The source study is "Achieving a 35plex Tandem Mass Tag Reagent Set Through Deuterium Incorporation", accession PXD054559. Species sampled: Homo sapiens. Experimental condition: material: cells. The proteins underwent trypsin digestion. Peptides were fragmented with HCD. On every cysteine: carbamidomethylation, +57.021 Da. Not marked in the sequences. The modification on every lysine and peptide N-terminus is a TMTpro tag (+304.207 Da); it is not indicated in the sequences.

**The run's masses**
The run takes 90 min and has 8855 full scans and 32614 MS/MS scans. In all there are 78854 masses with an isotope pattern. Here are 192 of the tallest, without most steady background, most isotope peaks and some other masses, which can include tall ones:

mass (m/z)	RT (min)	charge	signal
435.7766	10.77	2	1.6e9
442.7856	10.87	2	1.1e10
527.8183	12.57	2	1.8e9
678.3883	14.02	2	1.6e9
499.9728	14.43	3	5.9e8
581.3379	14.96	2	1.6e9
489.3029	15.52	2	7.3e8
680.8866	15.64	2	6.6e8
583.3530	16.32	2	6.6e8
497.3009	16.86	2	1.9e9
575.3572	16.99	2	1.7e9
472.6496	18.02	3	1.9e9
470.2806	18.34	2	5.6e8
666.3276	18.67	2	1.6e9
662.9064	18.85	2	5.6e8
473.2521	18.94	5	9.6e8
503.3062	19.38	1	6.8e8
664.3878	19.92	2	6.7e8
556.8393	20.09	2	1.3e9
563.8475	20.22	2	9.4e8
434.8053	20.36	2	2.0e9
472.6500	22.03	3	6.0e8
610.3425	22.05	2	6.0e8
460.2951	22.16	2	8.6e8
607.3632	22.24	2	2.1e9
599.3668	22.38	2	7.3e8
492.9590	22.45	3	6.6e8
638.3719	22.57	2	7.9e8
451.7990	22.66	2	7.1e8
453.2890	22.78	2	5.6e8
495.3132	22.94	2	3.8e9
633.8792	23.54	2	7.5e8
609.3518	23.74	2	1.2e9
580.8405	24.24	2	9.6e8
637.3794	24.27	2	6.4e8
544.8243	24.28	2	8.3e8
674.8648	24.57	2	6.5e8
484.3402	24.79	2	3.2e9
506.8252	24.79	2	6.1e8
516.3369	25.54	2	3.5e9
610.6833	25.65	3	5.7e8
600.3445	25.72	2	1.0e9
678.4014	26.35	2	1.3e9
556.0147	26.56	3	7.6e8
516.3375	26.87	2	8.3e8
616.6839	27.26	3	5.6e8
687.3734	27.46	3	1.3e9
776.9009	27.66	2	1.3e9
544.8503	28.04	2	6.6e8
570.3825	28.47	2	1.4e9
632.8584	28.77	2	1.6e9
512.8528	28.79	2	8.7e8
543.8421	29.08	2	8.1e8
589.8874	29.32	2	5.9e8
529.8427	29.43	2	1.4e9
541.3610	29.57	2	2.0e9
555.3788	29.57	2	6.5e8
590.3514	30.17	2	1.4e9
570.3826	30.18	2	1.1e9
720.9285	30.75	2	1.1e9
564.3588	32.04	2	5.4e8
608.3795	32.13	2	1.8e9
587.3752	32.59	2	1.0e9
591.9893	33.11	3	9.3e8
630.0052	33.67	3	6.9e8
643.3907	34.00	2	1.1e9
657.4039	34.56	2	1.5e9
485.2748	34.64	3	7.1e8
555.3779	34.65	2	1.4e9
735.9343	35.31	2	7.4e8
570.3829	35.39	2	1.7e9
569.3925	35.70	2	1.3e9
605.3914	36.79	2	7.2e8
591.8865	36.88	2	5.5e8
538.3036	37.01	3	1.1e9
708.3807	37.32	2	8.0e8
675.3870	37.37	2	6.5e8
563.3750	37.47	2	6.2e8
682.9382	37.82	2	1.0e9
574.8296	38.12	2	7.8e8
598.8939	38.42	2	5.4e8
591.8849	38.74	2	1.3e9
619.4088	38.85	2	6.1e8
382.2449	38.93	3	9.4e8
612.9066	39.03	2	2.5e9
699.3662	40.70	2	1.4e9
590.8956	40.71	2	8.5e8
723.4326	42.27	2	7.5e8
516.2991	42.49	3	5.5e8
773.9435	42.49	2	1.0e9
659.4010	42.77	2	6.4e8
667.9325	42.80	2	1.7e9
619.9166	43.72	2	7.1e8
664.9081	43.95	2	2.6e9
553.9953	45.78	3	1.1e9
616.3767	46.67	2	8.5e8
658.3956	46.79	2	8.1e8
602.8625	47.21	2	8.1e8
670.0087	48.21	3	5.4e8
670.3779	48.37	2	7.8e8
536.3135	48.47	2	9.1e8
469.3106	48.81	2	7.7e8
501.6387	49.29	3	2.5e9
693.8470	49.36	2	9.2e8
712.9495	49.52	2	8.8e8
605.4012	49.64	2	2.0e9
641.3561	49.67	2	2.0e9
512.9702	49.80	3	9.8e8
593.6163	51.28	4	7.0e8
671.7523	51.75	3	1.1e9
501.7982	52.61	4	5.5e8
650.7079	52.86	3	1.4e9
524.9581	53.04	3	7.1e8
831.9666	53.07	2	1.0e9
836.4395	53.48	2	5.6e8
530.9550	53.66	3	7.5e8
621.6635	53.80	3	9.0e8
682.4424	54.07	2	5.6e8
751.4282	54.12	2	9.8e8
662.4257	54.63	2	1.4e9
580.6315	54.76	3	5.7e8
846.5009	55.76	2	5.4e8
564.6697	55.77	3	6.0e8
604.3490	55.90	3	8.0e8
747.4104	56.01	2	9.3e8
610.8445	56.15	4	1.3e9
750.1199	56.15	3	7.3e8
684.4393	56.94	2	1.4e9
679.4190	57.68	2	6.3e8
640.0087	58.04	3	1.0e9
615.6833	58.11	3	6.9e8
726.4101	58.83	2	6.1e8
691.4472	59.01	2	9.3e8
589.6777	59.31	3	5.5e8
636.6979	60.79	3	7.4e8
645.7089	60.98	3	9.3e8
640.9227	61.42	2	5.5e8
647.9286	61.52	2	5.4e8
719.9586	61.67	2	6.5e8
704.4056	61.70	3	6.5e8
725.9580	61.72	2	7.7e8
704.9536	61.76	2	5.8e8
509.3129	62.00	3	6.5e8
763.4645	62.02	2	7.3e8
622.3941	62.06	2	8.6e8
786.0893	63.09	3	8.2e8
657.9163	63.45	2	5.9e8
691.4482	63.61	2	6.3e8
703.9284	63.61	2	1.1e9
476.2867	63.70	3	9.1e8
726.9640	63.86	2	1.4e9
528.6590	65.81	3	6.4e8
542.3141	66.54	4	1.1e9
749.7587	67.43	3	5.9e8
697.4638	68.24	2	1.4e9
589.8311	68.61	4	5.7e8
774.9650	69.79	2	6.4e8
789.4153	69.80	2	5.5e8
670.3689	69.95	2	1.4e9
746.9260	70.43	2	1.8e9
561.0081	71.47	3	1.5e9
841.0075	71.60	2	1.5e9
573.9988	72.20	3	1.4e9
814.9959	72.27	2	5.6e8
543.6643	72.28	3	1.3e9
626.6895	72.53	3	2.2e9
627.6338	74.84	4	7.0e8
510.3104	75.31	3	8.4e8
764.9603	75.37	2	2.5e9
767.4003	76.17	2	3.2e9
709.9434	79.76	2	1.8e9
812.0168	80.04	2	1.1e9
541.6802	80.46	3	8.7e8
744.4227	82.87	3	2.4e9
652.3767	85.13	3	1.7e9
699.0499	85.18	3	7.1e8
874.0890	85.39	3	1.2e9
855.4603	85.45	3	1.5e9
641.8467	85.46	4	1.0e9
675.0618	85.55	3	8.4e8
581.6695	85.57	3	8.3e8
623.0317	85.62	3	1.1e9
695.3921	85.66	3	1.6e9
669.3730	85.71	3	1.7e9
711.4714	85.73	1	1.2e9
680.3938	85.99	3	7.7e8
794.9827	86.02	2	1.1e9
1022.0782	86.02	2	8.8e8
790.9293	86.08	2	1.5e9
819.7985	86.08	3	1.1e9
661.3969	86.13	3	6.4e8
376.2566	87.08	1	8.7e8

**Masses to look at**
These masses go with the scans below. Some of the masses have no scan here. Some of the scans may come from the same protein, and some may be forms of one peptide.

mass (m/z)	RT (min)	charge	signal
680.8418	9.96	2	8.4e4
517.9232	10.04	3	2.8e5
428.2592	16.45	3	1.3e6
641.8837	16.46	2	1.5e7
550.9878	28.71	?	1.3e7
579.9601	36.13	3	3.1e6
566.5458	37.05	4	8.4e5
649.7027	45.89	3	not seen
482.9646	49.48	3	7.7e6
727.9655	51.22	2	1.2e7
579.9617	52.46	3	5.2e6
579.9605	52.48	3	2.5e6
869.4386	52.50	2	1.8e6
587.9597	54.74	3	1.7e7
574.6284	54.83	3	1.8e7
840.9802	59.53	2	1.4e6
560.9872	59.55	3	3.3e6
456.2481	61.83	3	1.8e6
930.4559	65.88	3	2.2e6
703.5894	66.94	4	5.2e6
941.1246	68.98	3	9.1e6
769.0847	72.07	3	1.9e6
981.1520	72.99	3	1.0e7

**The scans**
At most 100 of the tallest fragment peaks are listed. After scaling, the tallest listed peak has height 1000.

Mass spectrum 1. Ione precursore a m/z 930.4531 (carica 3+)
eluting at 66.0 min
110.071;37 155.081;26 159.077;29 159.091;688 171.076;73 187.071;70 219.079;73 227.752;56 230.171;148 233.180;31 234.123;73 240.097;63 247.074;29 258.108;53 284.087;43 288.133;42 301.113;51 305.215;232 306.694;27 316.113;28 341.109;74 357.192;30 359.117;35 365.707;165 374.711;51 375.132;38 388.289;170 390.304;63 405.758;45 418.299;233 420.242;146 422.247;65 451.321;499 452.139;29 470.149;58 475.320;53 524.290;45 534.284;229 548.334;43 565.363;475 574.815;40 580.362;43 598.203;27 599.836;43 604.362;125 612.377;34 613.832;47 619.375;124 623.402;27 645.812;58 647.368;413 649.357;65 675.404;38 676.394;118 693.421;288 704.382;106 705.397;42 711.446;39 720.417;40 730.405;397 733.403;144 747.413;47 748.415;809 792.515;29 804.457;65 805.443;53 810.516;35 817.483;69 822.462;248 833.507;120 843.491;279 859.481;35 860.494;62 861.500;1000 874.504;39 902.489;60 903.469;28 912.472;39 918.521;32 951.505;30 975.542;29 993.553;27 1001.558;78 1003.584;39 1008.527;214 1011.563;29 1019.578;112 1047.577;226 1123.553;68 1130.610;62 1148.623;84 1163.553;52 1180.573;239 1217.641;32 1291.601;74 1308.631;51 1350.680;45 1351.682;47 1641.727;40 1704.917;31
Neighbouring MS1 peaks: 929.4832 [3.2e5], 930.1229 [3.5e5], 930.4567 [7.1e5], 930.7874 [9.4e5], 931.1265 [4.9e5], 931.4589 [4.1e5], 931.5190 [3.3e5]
Leading candidate: DNLTLWTSDMQGDGEEQNK
Reliability: 99%
Also possible: none in contention
Source protein: 14-3-3 protein epsilon (YWHAE, P62258)
Peak assignments:
159.077 → internal GE-CO
159.091 → imm W
187.071 → internal GE
219.079 → internal DM-CO
240.097 → internal EQ-H2O
247.074 → internal DM
258.108 → internal EQ
288.133 → internal WT
301.113 → internal QGD
305.215 → cleaved tag
316.113 → internal GEE
359.117 → internal GDGE
375.132 → internal DMQ
420.242 → b1
451.321 → y1
534.284 → b2
548.334 → y2-NH3
565.363 → y2
619.375 → a3
645.812 → y9-H2O 2+
647.368 → b3
676.394 → y3-NH3
693.421 → y3
720.417 → a4
730.405 → b4-H2O
748.415 → b4
804.457 → y4-H2O
805.443 → y4-NH3
822.462 → y4
833.507 → a5
843.491 → b5-H2O
861.500 → b5
951.505 → y5
1008.527 → y6
1019.578 → a6
1047.577 → b6
1123.553 → y7
1130.610 → b7-H2O
1148.623 → b7
1163.553 → y8-NH3
1180.573 → y8
1217.641 → b8-H2O
1291.601 → y9-NH3
1308.631 → y9
1350.680 → b9
1351.682 → b9 M+1
1641.727 → y12

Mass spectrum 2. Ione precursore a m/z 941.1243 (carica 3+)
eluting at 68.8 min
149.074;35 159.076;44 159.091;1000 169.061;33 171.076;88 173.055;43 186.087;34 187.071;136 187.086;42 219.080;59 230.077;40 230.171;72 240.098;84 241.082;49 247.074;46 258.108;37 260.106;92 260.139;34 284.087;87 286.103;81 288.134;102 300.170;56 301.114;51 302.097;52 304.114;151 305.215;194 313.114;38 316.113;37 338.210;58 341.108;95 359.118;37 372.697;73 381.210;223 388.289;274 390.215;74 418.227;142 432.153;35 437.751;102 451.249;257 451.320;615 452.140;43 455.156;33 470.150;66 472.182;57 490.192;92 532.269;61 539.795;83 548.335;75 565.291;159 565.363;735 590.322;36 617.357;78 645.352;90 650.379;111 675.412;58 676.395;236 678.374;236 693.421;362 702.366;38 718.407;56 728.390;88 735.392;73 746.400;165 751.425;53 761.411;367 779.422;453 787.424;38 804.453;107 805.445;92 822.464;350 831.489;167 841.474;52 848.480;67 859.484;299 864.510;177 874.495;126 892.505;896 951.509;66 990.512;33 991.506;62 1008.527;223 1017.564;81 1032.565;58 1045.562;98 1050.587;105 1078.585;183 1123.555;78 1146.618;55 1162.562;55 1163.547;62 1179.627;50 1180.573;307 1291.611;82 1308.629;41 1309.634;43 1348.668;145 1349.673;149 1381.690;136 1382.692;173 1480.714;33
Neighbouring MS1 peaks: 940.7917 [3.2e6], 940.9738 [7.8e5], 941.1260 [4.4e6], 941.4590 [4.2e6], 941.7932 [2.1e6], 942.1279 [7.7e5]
Against scan 1, this peptide measures about 32.01 Da heavier. Recurring here: scan 1's y2, y3, y4, y5, y6, y7, y8 and y9.
Leading candidate: DNLTLW[+31.9898]TSDMQGDGEEQNK
Reliability: 75%
Also possible: something unlisted, probability 25%
Source protein: 14-3-3 protein epsilon (YWHAE, P62258), if the peptide is right
Peak assignments:
159.091 → imm W
230.077 → internal GDG
284.087 → internal DGE-H2O
286.103 → internal TSD-H2O
301.114 → internal QGD
302.097 → internal DGE
304.114 → internal TSD
305.215 → cleaved tag
316.113 → internal GEE
359.118 → internal GDGE
432.153 → internal DMQG
451.320 → y1
548.335 → y2-NH3
565.363 → y2
675.412 → y3-H2O
676.395 → y3-NH3
693.421 → y3
804.453 → y4-H2O
805.445 → y4-NH3
822.464 → y4
951.509 → y5
990.512 → y6-H2O
991.506 → y6-NH3
1008.527 → y6
1123.555 → y7
1162.562 → y8-H2O
1163.547 → y8-NH3
1180.573 → y8
1291.611 → y9-NH3
1308.629 → y9
1309.634 → y9 M+1

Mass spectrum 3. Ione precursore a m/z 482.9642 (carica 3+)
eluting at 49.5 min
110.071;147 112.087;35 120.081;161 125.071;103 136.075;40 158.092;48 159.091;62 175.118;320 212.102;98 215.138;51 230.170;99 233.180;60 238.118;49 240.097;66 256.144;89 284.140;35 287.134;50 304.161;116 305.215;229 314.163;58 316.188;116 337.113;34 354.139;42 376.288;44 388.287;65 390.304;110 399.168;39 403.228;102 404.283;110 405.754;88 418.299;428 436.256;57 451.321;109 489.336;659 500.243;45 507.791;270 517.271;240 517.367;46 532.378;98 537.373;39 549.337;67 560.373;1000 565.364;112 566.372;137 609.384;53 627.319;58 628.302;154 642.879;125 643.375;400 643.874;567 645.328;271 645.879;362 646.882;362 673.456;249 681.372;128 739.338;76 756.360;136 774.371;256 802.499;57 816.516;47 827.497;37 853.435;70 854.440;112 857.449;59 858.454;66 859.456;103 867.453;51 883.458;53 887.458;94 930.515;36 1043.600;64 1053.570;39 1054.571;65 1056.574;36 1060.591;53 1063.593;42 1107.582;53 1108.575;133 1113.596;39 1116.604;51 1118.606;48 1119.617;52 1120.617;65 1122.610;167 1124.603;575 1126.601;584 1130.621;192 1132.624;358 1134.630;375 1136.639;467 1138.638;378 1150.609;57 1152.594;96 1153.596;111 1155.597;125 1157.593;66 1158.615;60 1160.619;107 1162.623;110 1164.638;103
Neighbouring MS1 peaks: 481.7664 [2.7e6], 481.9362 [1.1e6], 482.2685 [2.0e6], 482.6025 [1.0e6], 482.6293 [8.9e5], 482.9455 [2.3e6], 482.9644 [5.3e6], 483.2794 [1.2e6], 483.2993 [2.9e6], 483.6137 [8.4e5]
Leading candidate: unknown

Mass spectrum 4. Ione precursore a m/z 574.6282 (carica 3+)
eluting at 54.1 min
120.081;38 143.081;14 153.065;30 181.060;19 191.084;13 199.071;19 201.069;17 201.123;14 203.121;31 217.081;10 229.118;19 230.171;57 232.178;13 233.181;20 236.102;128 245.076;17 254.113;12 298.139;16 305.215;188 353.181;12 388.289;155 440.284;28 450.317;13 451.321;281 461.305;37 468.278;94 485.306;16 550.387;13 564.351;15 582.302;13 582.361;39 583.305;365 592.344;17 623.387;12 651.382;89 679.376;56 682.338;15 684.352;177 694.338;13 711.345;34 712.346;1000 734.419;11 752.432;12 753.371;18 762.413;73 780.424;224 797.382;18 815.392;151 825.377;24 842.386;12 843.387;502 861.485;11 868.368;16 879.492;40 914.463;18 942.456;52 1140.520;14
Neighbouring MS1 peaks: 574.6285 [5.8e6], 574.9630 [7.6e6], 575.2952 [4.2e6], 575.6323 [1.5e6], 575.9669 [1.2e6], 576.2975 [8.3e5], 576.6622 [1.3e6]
Leading candidate: YDEMVES[-18.0106]MK
Reliability: 85%
Also possible: YDEMVE[-18.0106]SMK, probability 5%
Source protein: 14-3-3 protein epsilon (YWHAE, P62258)
Peak assignments, assuming the first:
181.060 → internal ES[-18.0106]-H2O
199.071 → internal ES[-18.0106]
201.069 → internal S[-18.0106]M
201.123 → internal VE-CO
217.081 → internal DE-CO
229.118 → internal VE
245.076 → internal DE
298.139 → internal VES[-18.0106]
305.215 → cleaved tag
440.284 → a1
451.321 → y1
468.278 → b1
564.351 → y2-H2O
582.361 → y2
583.305 → b2
651.382 → y3
684.352 → a3
694.338 → b3-H2O
712.346 → b3
762.413 → y4-H2O
780.424 → y4
815.392 → a4
825.377 → b4-H2O
843.387 → b4
861.485 → y5-H2O
879.492 → y5
914.463 → a5
942.456 → b5
1140.520 → b7

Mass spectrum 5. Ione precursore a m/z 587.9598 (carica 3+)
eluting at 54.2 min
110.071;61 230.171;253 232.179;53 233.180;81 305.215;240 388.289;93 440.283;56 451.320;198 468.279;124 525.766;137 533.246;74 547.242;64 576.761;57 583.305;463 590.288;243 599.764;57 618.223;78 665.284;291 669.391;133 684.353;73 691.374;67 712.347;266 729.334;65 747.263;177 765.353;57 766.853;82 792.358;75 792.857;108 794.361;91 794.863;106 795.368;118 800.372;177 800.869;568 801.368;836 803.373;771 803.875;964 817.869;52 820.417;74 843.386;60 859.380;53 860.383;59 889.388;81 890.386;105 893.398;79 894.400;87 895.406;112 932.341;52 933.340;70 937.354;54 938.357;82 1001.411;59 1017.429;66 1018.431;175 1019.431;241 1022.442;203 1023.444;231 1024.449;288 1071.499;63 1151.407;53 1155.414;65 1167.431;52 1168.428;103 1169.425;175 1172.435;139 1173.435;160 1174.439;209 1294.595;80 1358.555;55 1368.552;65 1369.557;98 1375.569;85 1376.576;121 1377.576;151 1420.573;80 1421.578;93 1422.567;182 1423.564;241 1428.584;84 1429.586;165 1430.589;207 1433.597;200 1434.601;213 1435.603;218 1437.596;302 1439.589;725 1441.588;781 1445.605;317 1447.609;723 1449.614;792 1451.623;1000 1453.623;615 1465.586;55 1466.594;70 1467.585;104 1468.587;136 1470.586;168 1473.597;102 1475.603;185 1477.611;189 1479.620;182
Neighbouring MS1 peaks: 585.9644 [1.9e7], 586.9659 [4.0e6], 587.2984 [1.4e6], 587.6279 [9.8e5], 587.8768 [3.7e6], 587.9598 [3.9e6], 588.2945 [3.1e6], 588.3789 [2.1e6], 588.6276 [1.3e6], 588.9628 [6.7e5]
Leading candidate: YDEMVESMK and a sodium ion in place of a proton (+21.982 Da), position not fixed by the fragments
Reliability: 40%
Also possible: something unlisted, probability 60%
Source protein: 14-3-3 protein epsilon (YWHAE, P62258), if the peptide is right
Peak assignments:
305.215 → cleaved tag
440.283 → a1
451.320 → y1
468.279 → b1
525.766 → y6 2+
583.305 → b2
590.288 → y7 2+
669.391 → y3
684.353 → a3
712.347 → b3
820.417 → y4
843.386 → b4
1294.595 → y8

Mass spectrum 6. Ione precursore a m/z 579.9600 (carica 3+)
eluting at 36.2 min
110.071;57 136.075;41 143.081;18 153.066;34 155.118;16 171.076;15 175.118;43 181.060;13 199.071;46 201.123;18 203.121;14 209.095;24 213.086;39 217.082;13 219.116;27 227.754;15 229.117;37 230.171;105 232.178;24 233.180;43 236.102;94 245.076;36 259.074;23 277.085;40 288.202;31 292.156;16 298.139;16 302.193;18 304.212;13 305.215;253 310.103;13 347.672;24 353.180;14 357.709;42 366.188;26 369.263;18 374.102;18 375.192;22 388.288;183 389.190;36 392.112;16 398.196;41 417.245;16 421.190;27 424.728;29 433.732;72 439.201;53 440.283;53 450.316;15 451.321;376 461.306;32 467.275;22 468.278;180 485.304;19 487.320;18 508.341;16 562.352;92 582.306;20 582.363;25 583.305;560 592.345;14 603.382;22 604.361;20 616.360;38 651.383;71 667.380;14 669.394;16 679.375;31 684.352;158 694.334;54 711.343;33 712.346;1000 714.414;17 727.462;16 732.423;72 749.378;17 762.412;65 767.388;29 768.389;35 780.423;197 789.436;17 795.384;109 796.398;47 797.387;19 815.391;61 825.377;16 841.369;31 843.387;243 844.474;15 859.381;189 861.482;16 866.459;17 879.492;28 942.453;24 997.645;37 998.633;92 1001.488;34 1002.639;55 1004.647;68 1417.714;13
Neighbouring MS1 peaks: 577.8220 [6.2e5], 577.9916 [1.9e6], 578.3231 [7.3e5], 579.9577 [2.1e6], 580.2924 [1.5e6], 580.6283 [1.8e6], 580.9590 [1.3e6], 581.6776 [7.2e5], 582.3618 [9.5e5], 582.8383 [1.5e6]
Relative to scan 4, the neutral mass is about 16.00 Da heavier. Shared peaks include scan 4's b1, b2, b3, y1, y2, y4 and y5. Shifted by that mass: scan 4's b4 to 859.381.
Leading candidate: YDEM[+15.9949]VE[-18.0106]SMK
Reliability: 60%
Also possible: YDEM[+15.9949]VES[-18.0106]MK, probability 30%
Source protein: 14-3-3 protein epsilon (YWHAE, P62258)
Peak assignments, assuming the first:
136.075 → imm Y
171.076 → internal E[-18.0106]S-CO
181.060 → internal E[-18.0106]S-H2O
199.071 → internal E[-18.0106]S
217.082 → internal DE-CO
245.076 → internal DE
259.074 → internal EM[+15.9949]-H2O
277.085 → internal EM[+15.9949]
298.139 → internal VE[-18.0106]S
305.215 → cleaved tag
374.102 → internal DEM[+15.9949]-H2O
392.112 → internal DEM[+15.9949]
440.283 → a1
451.321 → y1
468.278 → b1
582.363 → y2
583.305 → b2
651.383 → y3-H2O
669.394 → y3
684.352 → a3
694.334 → b3-H2O
712.346 → b3
762.412 → y4-H2O
780.423 → y4
795.384 → b4-CH4SO
841.369 → b4-H2O
859.381 → b4
861.482 → y5-H2O
879.492 → y5

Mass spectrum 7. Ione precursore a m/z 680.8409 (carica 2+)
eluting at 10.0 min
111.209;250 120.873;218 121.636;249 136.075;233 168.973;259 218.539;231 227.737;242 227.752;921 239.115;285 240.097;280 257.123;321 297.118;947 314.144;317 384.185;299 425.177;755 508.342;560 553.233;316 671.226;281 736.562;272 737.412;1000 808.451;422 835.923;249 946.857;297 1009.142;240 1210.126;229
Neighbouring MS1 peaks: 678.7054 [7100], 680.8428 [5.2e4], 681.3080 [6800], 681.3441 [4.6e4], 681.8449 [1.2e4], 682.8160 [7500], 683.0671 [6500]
Leading candidate: none found

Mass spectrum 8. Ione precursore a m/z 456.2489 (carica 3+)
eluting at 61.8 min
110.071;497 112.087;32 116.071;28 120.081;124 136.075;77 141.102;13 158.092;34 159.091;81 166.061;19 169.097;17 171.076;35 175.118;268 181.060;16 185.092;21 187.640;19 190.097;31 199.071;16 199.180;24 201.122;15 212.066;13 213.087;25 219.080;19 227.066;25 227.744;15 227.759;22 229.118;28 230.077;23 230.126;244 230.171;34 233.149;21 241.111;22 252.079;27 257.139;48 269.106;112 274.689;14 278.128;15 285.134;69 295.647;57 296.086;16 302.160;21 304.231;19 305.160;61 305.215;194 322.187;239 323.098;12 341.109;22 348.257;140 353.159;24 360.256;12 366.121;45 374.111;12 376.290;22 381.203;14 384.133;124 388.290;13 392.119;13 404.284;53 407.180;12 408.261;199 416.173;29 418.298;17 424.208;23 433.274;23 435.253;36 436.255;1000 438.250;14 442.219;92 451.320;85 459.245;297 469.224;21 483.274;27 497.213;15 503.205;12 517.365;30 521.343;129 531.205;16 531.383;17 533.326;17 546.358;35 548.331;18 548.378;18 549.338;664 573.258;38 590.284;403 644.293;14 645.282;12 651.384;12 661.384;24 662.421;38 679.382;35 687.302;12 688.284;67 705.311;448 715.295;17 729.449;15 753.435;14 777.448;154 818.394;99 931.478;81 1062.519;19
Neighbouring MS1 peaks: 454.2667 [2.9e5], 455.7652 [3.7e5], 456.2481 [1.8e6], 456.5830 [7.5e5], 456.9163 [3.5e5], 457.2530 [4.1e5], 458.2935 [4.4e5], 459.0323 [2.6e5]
Leading candidate: MLIDMHFR
Reliability: 99%
Also possible: none in contention
Source protein: Fragile X messenger ribonucleoprotein 1 (FMR1, Q06787)
Peak assignments:
110.071 → imm H
112.087 → imm R-NH3
120.081 → imm F
158.092 → y1-NH3
175.118 → y1
201.122 → internal ID-CO
229.118 → internal ID
230.126 → y3 2+
241.111 → internal MH-CO
257.139 → internal HF-CO
269.106 → internal MH
285.134 → internal HF
295.647 → y4 2+
305.160 → y2-NH3
305.215 → cleaved tag
322.187 → y2
353.159 → y5 2+
384.133 → internal DMH
408.261 → a1
416.173 → internal MHF
436.255 → b1
442.219 → y3-NH3
459.245 → y3
497.213 → internal IDMH
521.343 → a2
549.338 → b2
573.258 → y4-NH3
590.284 → y4
662.421 → b3
687.302 → y5-H2O
688.284 → y5-NH3
705.311 → y5
777.448 → b4
818.394 → y6
931.478 → y7

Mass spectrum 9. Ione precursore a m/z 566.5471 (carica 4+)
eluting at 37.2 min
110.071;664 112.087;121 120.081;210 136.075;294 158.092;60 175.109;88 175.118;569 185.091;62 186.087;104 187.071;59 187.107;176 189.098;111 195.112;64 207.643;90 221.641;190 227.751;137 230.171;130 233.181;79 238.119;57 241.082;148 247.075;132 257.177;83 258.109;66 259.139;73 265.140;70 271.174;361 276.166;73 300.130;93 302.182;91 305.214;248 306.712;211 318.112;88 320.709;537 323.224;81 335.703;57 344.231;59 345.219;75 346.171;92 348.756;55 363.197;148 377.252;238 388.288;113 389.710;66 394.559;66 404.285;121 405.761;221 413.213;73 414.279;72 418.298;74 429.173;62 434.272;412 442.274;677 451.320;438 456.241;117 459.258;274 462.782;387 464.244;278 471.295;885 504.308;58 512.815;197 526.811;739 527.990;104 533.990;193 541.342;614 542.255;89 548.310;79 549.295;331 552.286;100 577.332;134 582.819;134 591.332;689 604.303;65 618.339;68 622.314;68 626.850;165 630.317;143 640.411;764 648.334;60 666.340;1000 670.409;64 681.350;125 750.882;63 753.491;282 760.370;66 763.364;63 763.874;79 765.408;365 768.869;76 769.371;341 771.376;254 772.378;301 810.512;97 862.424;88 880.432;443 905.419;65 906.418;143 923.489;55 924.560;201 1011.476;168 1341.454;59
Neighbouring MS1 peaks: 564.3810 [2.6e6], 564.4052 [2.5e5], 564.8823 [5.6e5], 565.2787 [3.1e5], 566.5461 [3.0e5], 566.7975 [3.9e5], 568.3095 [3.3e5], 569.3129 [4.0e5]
Leading candidate: HVVLGGGQEAMDVTTTSTR
Reliability: 99%
Also possible: none in contention
Source protein: Eukaryotic translation initiation factor 3 subunit I (EIF3I, Q13347)
Peak assignments:
110.071 → imm H
112.087 → imm R-NH3
158.092 → y1-NH3
175.118 → y1
186.087 → internal GQ
221.641 → b1 2+
247.075 → internal MD
258.109 → internal QE
259.139 → y2-NH3
271.174 → b2 2+
276.166 → y2
300.130 → internal GGGQ
305.214 → cleaved tag
318.112 → internal AMD
320.709 → b3 2+
346.171 → y3-NH3
363.197 → y3
377.252 → b4 2+
405.761 → b5 2+
414.279 → a1
434.272 → b6 2+
442.274 → b1
462.782 → b7 2+
464.244 → y4
526.811 → b8 2+
541.342 → b2
582.819 → b9-NH3 2+
591.332 → b9 2+
618.339 → b10-NH3 2+
626.850 → b10 2+
640.411 → b3
648.334 → y6-H2O
666.340 → y6
753.491 → b4
765.408 → y7
810.512 → b5
862.424 → y8-H2O
880.432 → y8
924.560 → b7
1011.476 → y9

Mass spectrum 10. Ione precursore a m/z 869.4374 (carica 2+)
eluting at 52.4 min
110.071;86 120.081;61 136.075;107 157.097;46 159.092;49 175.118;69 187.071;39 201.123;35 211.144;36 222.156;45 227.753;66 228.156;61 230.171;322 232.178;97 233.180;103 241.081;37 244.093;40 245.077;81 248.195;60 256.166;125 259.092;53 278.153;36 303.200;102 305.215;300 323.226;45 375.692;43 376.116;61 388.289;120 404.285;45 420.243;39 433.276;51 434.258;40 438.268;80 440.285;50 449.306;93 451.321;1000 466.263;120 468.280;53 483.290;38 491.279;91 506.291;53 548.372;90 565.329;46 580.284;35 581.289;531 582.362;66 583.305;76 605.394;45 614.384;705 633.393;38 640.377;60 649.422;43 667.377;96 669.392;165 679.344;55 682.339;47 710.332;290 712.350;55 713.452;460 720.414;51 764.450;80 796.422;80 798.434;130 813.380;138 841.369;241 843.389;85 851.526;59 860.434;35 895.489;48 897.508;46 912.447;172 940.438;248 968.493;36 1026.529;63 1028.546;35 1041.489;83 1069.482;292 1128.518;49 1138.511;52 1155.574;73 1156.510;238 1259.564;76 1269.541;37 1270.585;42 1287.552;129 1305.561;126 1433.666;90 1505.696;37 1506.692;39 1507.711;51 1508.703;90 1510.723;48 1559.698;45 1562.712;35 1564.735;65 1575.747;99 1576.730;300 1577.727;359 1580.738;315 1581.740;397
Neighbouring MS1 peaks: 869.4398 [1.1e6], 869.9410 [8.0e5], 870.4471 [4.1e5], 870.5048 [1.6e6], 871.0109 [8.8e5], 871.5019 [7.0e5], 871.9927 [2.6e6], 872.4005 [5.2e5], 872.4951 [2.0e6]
Compared with scan 4, the neutral mass is about 16.00 Da heavier. Shared peaks include that scan's b1, b2, y1 and y2. Shifted by that mass: that scan's b7 to 1156.510.
Leading candidate: YDE[-18.0106]M[+15.9949]VESMK
Reliability: 90%
Also possible: none in contention
Source protein: 14-3-3 protein epsilon (YWHAE, P62258)
Peak assignments:
136.075 → imm Y
305.215 → cleaved tag
440.285 → a1
451.321 → y1
468.280 → b1
565.329 → y2-NH3
582.362 → y2
583.305 → b2
669.392 → y3
798.434 → y4
813.380 → a4
841.369 → b4
860.434 → p-H2O 2+
897.508 → y5
912.447 → a5
940.438 → b5
1026.529 → y6-H2O
1041.489 → a6
1069.482 → b6
1128.518 → a7
1138.511 → b7-H2O
1155.574 → y7
1156.510 → b7
1259.564 → a8
1269.541 → b8-H2O
1270.585 → y8
1287.552 → b8

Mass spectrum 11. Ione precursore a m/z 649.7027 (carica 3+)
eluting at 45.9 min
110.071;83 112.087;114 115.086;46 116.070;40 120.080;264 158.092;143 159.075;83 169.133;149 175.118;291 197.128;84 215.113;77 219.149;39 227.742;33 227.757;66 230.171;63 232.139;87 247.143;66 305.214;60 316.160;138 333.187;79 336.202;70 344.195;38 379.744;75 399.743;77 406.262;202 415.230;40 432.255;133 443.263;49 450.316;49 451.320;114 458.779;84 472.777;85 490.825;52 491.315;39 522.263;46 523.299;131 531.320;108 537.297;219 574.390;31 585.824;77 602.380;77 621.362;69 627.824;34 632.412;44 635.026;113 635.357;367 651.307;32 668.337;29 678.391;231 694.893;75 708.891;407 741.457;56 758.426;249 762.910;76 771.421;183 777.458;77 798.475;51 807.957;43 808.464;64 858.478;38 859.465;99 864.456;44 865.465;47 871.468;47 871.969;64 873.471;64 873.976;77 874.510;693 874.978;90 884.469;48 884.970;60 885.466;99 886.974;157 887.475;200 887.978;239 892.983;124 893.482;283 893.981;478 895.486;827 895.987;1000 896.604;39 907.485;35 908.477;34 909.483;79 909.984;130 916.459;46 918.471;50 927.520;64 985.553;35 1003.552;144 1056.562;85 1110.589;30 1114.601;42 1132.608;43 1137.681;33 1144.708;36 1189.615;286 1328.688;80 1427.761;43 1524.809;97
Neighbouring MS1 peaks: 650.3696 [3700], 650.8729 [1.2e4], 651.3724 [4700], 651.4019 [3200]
Leading candidate: TPVRGEEPVFVVTGR
Reliability: 99%
Also possible: none in contention
Source protein: RNA-binding protein MEX3B (MEX3B, Q6ZN04)
Peak assignments:
112.087 → imm R-NH3
120.080 → imm F
158.092 → y1-NH3
159.075 → internal TG
169.133 → internal PV-CO
175.118 → y1
197.128 → internal PV
215.113 → y2-NH3
219.149 → internal VF-CO
232.139 → y2
247.143 → internal VF
305.214 → cleaved tag
316.160 → y3-NH3
333.187 → y3
344.195 → internal PVF
379.744 → b4 2+
399.743 → b5-NH3 2+
406.262 → b1
415.230 → y4-NH3
432.255 → y4
443.263 → internal PVFV
472.777 → b6 2+
531.320 → y5
537.297 → b7 2+
574.390 → a3
585.824 → b8 2+
602.380 → b3
635.357 → b9 2+
668.337 → internal PVRGEE
678.391 → y6
708.891 → b10 2+
741.457 → b4-NH3
758.426 → b11 2+
762.910 → y14-NH3 2+
771.421 → y14 2+
777.458 → y7
798.475 → b5-NH3
807.957 → b12 2+
808.464 → b12 2+ M+1
858.478 → b13 2+
874.510 → y8
927.520 → b6-NH3
1003.552 → y9
1056.562 → b7-NH3
1189.615 → y11
1328.688 → y12-NH3
1427.761 → y13-NH3
1524.809 → y14-NH3

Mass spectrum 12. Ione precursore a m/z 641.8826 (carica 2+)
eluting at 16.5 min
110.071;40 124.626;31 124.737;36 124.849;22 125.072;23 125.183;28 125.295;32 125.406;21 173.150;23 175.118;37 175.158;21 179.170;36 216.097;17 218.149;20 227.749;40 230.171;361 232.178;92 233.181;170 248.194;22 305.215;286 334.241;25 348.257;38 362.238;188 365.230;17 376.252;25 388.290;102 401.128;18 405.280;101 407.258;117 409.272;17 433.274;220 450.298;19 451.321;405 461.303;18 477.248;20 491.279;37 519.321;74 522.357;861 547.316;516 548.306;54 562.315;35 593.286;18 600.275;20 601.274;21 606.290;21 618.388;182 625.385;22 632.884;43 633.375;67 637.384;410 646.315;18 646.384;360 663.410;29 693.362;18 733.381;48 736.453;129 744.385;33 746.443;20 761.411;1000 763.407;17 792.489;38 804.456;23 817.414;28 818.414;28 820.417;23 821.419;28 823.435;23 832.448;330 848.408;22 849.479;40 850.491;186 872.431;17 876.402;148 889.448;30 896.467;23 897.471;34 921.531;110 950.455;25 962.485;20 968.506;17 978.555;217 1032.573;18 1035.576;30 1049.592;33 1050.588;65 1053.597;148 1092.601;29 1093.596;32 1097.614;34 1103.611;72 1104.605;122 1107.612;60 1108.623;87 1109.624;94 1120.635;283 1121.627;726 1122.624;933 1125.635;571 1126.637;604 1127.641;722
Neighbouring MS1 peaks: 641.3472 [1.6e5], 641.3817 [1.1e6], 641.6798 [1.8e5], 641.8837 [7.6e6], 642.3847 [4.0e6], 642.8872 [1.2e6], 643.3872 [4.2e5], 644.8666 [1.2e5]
Leading candidate: GANVDAK
Reliability: 99%
Also possible: none in contention
Source protein: Serine/threonine-protein phosphatase 6 regulatory ankyrin repeat subunit A (ANKRD28, O15084)
Peak assignments:
305.215 → cleaved tag
334.241 → a1
362.238 → b1
405.280 → a2
433.274 → b2
451.321 → y1
519.321 → a3
522.357 → y2
547.316 → b3
618.388 → a4
632.884 → p-H2O 2+
633.375 → p-NH3 2+
637.384 → y3
646.384 → b4
736.453 → y4
744.385 → b5-NH3
761.411 → b5
804.456 → a6
832.448 → b6
850.491 → y5
921.531 → y6

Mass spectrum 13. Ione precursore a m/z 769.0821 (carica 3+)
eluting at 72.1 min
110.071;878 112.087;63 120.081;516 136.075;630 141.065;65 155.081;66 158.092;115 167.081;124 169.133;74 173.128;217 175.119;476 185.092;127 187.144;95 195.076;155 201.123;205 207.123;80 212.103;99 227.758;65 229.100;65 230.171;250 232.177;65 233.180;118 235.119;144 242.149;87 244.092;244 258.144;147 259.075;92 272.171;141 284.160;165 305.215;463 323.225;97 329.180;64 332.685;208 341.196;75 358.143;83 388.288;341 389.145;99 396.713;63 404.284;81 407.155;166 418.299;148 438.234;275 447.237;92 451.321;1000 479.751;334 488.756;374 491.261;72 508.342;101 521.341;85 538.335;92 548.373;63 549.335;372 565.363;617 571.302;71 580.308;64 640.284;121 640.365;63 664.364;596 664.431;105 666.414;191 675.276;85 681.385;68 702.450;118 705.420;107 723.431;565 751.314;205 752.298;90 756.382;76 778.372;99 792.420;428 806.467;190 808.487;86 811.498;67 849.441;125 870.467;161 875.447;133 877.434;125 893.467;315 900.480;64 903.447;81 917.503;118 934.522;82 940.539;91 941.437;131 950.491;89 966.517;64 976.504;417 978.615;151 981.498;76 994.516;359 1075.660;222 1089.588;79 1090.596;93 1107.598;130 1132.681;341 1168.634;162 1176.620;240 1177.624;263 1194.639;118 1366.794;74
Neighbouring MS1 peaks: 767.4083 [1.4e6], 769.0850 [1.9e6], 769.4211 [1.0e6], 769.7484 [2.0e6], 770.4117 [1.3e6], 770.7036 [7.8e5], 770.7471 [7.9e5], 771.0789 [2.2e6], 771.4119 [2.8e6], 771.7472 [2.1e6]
Leading candidate: PFDQTTISLQM[+15.9949]GTNK
Reliability: 99%
Also possible: none in contention
Source protein: Calponin-3 (CNN3, Q15417)
Peak assignments:
120.081 → imm F
305.215 → cleaved tag
329.180 → internal SLQ
451.321 → y1
521.341 → a2
549.335 → b2
565.363 → y2
664.364 → b3
666.414 → y3
705.420 → y4-H2O
723.431 → y4
792.420 → b4
806.467 → y5-CH4SO
870.467 → y5
893.467 → b5
934.522 → y6-CH4SO
966.517 → a6
976.504 → b6-H2O
981.498 → y6-NH3
994.516 → b6
1089.588 → b7-H2O
1090.596 → b7-H2O M+1
1107.598 → b7
1176.620 → b8-H2O
1177.624 → b8-H2O M+1
1194.639 → b8

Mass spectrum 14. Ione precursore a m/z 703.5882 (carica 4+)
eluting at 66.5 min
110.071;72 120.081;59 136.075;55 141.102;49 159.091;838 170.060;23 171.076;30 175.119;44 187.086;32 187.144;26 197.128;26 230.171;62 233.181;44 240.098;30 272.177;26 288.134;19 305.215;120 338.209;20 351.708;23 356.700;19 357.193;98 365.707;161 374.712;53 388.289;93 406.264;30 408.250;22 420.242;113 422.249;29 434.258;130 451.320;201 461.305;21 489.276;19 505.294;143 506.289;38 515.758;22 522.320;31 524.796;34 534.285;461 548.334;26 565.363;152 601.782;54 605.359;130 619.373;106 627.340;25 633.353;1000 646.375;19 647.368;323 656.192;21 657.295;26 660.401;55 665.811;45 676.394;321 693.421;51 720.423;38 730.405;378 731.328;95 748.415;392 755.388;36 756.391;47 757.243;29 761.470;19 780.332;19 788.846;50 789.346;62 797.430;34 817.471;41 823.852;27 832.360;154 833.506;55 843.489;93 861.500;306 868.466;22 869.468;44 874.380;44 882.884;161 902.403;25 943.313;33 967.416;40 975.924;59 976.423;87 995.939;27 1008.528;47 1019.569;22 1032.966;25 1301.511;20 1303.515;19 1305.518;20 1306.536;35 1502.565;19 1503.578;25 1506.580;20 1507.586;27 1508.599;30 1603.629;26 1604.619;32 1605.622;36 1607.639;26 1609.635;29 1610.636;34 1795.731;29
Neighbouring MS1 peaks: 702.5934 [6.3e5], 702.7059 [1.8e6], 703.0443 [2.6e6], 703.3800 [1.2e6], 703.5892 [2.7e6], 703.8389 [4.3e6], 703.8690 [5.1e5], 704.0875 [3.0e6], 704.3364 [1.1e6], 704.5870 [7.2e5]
Against scan 1, this peptide measures about 21.99 Da heavier. The peaks in common include scan 1's b2, b3, b4, b5, y1, y2, y3 and y6.
Leading candidate: DNLTLWTSDMQGDGEEQNK plus a sodium ion in place of a proton (+21.982 Da), site not determined
Reliability: 90%
Also possible: none in contention
Source protein: 14-3-3 protein epsilon (YWHAE, P62258)
Peak assignments:
159.091 → imm W
288.134 → internal WT
305.215 → cleaved tag
420.242 → b1
451.320 → y1
506.289 → a2
534.285 → b2
548.334 → y2-NH3
565.363 → y2
601.782 → y8 2+
619.373 → a3
647.368 → b3
657.295 → y9-NH3 2+
665.811 → y9 2+
676.394 → y3-NH3
693.421 → y3
720.423 → a4
730.405 → b4-H2O
731.328 → y10 2+
748.415 → b4
780.332 → y11-NH3 2+
788.846 → y11 2+
789.346 → y11 2+ M+1
823.852 → y12-NH3 2+
832.360 → y12 2+
833.506 → a5
843.489 → b5-H2O
861.500 → b5
874.380 → y13-NH3 2+
882.884 → y13 2+
967.416 → y14-NH3 2+
975.924 → y14 2+
976.423 → y14 2+ M+1
1008.528 → y6

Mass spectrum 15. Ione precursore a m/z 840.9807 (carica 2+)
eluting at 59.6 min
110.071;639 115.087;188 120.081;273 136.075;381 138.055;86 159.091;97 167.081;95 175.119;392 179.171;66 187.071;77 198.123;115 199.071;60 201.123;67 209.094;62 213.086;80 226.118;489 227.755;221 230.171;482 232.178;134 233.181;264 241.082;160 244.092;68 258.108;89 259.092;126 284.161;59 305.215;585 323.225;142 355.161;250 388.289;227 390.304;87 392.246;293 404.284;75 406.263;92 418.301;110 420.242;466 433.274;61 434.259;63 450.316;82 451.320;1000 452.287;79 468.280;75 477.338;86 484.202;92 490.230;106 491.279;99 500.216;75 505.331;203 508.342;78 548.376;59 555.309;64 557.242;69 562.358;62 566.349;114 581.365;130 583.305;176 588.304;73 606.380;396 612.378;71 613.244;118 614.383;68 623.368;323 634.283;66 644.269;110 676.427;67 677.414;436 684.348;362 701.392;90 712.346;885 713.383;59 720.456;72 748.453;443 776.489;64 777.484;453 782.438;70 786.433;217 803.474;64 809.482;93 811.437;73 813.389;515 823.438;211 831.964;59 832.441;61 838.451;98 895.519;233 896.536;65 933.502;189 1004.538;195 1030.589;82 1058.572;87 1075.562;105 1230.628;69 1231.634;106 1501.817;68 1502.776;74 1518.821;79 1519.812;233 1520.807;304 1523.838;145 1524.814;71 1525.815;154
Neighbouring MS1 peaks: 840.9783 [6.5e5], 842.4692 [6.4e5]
Leading candidate: SLTAAFYGDK
Reliability: 90%
Also possible: none in contention
Source protein: Bridge-like lipid transfer protein family member 1 (BLTP1, Q2LD37)
Peak assignments:
120.081 → imm F
136.075 → imm Y
305.215 → cleaved tag
392.246 → b1
451.320 → y1
477.338 → a2
505.331 → b2
566.349 → y2
606.380 → b3
623.368 → y3
677.414 → b4
720.456 → a5
748.453 → b5
786.433 → y4
831.964 → p-H2O 2+
895.519 → b6
933.502 → y5
1004.538 → y6
1230.628 → b9

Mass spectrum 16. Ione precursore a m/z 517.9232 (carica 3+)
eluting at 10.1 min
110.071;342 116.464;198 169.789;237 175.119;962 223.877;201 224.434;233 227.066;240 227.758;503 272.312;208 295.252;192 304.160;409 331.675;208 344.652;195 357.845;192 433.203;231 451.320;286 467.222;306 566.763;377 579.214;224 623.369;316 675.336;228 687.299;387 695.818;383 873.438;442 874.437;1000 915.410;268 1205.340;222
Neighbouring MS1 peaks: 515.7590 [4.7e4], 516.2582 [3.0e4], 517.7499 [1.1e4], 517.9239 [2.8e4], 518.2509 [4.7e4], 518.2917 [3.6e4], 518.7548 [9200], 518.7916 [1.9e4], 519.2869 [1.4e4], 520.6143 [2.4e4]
Leading candidate: no reliable match

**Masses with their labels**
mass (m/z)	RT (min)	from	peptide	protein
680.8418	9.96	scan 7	unknown	-
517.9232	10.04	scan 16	unknown	-
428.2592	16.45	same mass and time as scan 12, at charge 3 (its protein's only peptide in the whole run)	GANVDAK	ANKRD28 (rests on one peptide)
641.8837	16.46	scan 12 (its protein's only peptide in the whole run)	GANVDAK	ANKRD28 (rests on one peptide)
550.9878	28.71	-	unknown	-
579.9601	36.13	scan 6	YDEM[+15.9949]VE[-18.0106]SMK (site uncertain)	YWHAE
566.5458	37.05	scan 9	HVVLGGGQEAMDVTTTSTR	EIF3I
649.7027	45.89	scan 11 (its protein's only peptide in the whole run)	TPVRGEEPVFVVTGR	MEX3B (rests on one peptide)
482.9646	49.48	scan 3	unknown	-
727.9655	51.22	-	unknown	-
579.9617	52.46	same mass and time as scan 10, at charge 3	YDE[-18.0106]M[+15.9949]VESMK	YWHAE
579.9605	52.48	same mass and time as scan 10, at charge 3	YDE[-18.0106]M[+15.9949]VESMK	YWHAE
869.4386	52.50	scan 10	YDE[-18.0106]M[+15.9949]VESMK	YWHAE
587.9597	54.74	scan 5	YDEMVESMK plus a sodium ion in place of a proton (+21.982 Da), site not determined (only a guess)	YWHAE, if the peptide is right
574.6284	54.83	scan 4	YDEMVES[-18.0106]MK (site uncertain)	YWHAE
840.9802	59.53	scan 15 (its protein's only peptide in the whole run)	SLTAAFYGDK	BLTP1 (rests on one peptide)
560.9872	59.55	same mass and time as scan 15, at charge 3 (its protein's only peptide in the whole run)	SLTAAFYGDK	BLTP1 (rests on one peptide)
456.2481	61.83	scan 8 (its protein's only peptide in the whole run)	MLIDMHFR	FMR1 (rests on one peptide)
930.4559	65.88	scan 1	DNLTLWTSDMQGDGEEQNK	YWHAE
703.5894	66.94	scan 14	DNLTLWTSDMQGDGEEQNK with a sodium ion in place of a proton (+21.982 Da); the site is not settled	YWHAE
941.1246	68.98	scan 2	DNLTLW[+31.9898]TSDMQGDGEEQNK (uncertain)	YWHAE, if the peptide is right
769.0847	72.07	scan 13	PFDQTTISLQM[+15.9949]GTNK	CNN3
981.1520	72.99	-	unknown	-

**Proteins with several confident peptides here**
- Scans 1, 4, 6, 10 and 14: 2 peptides of 14-3-3 protein epsilon (YWHAE, P62258). These scans cover residues 20-28 and 226-244 of its 255 residues. Scans 2 and 5 may belong here too.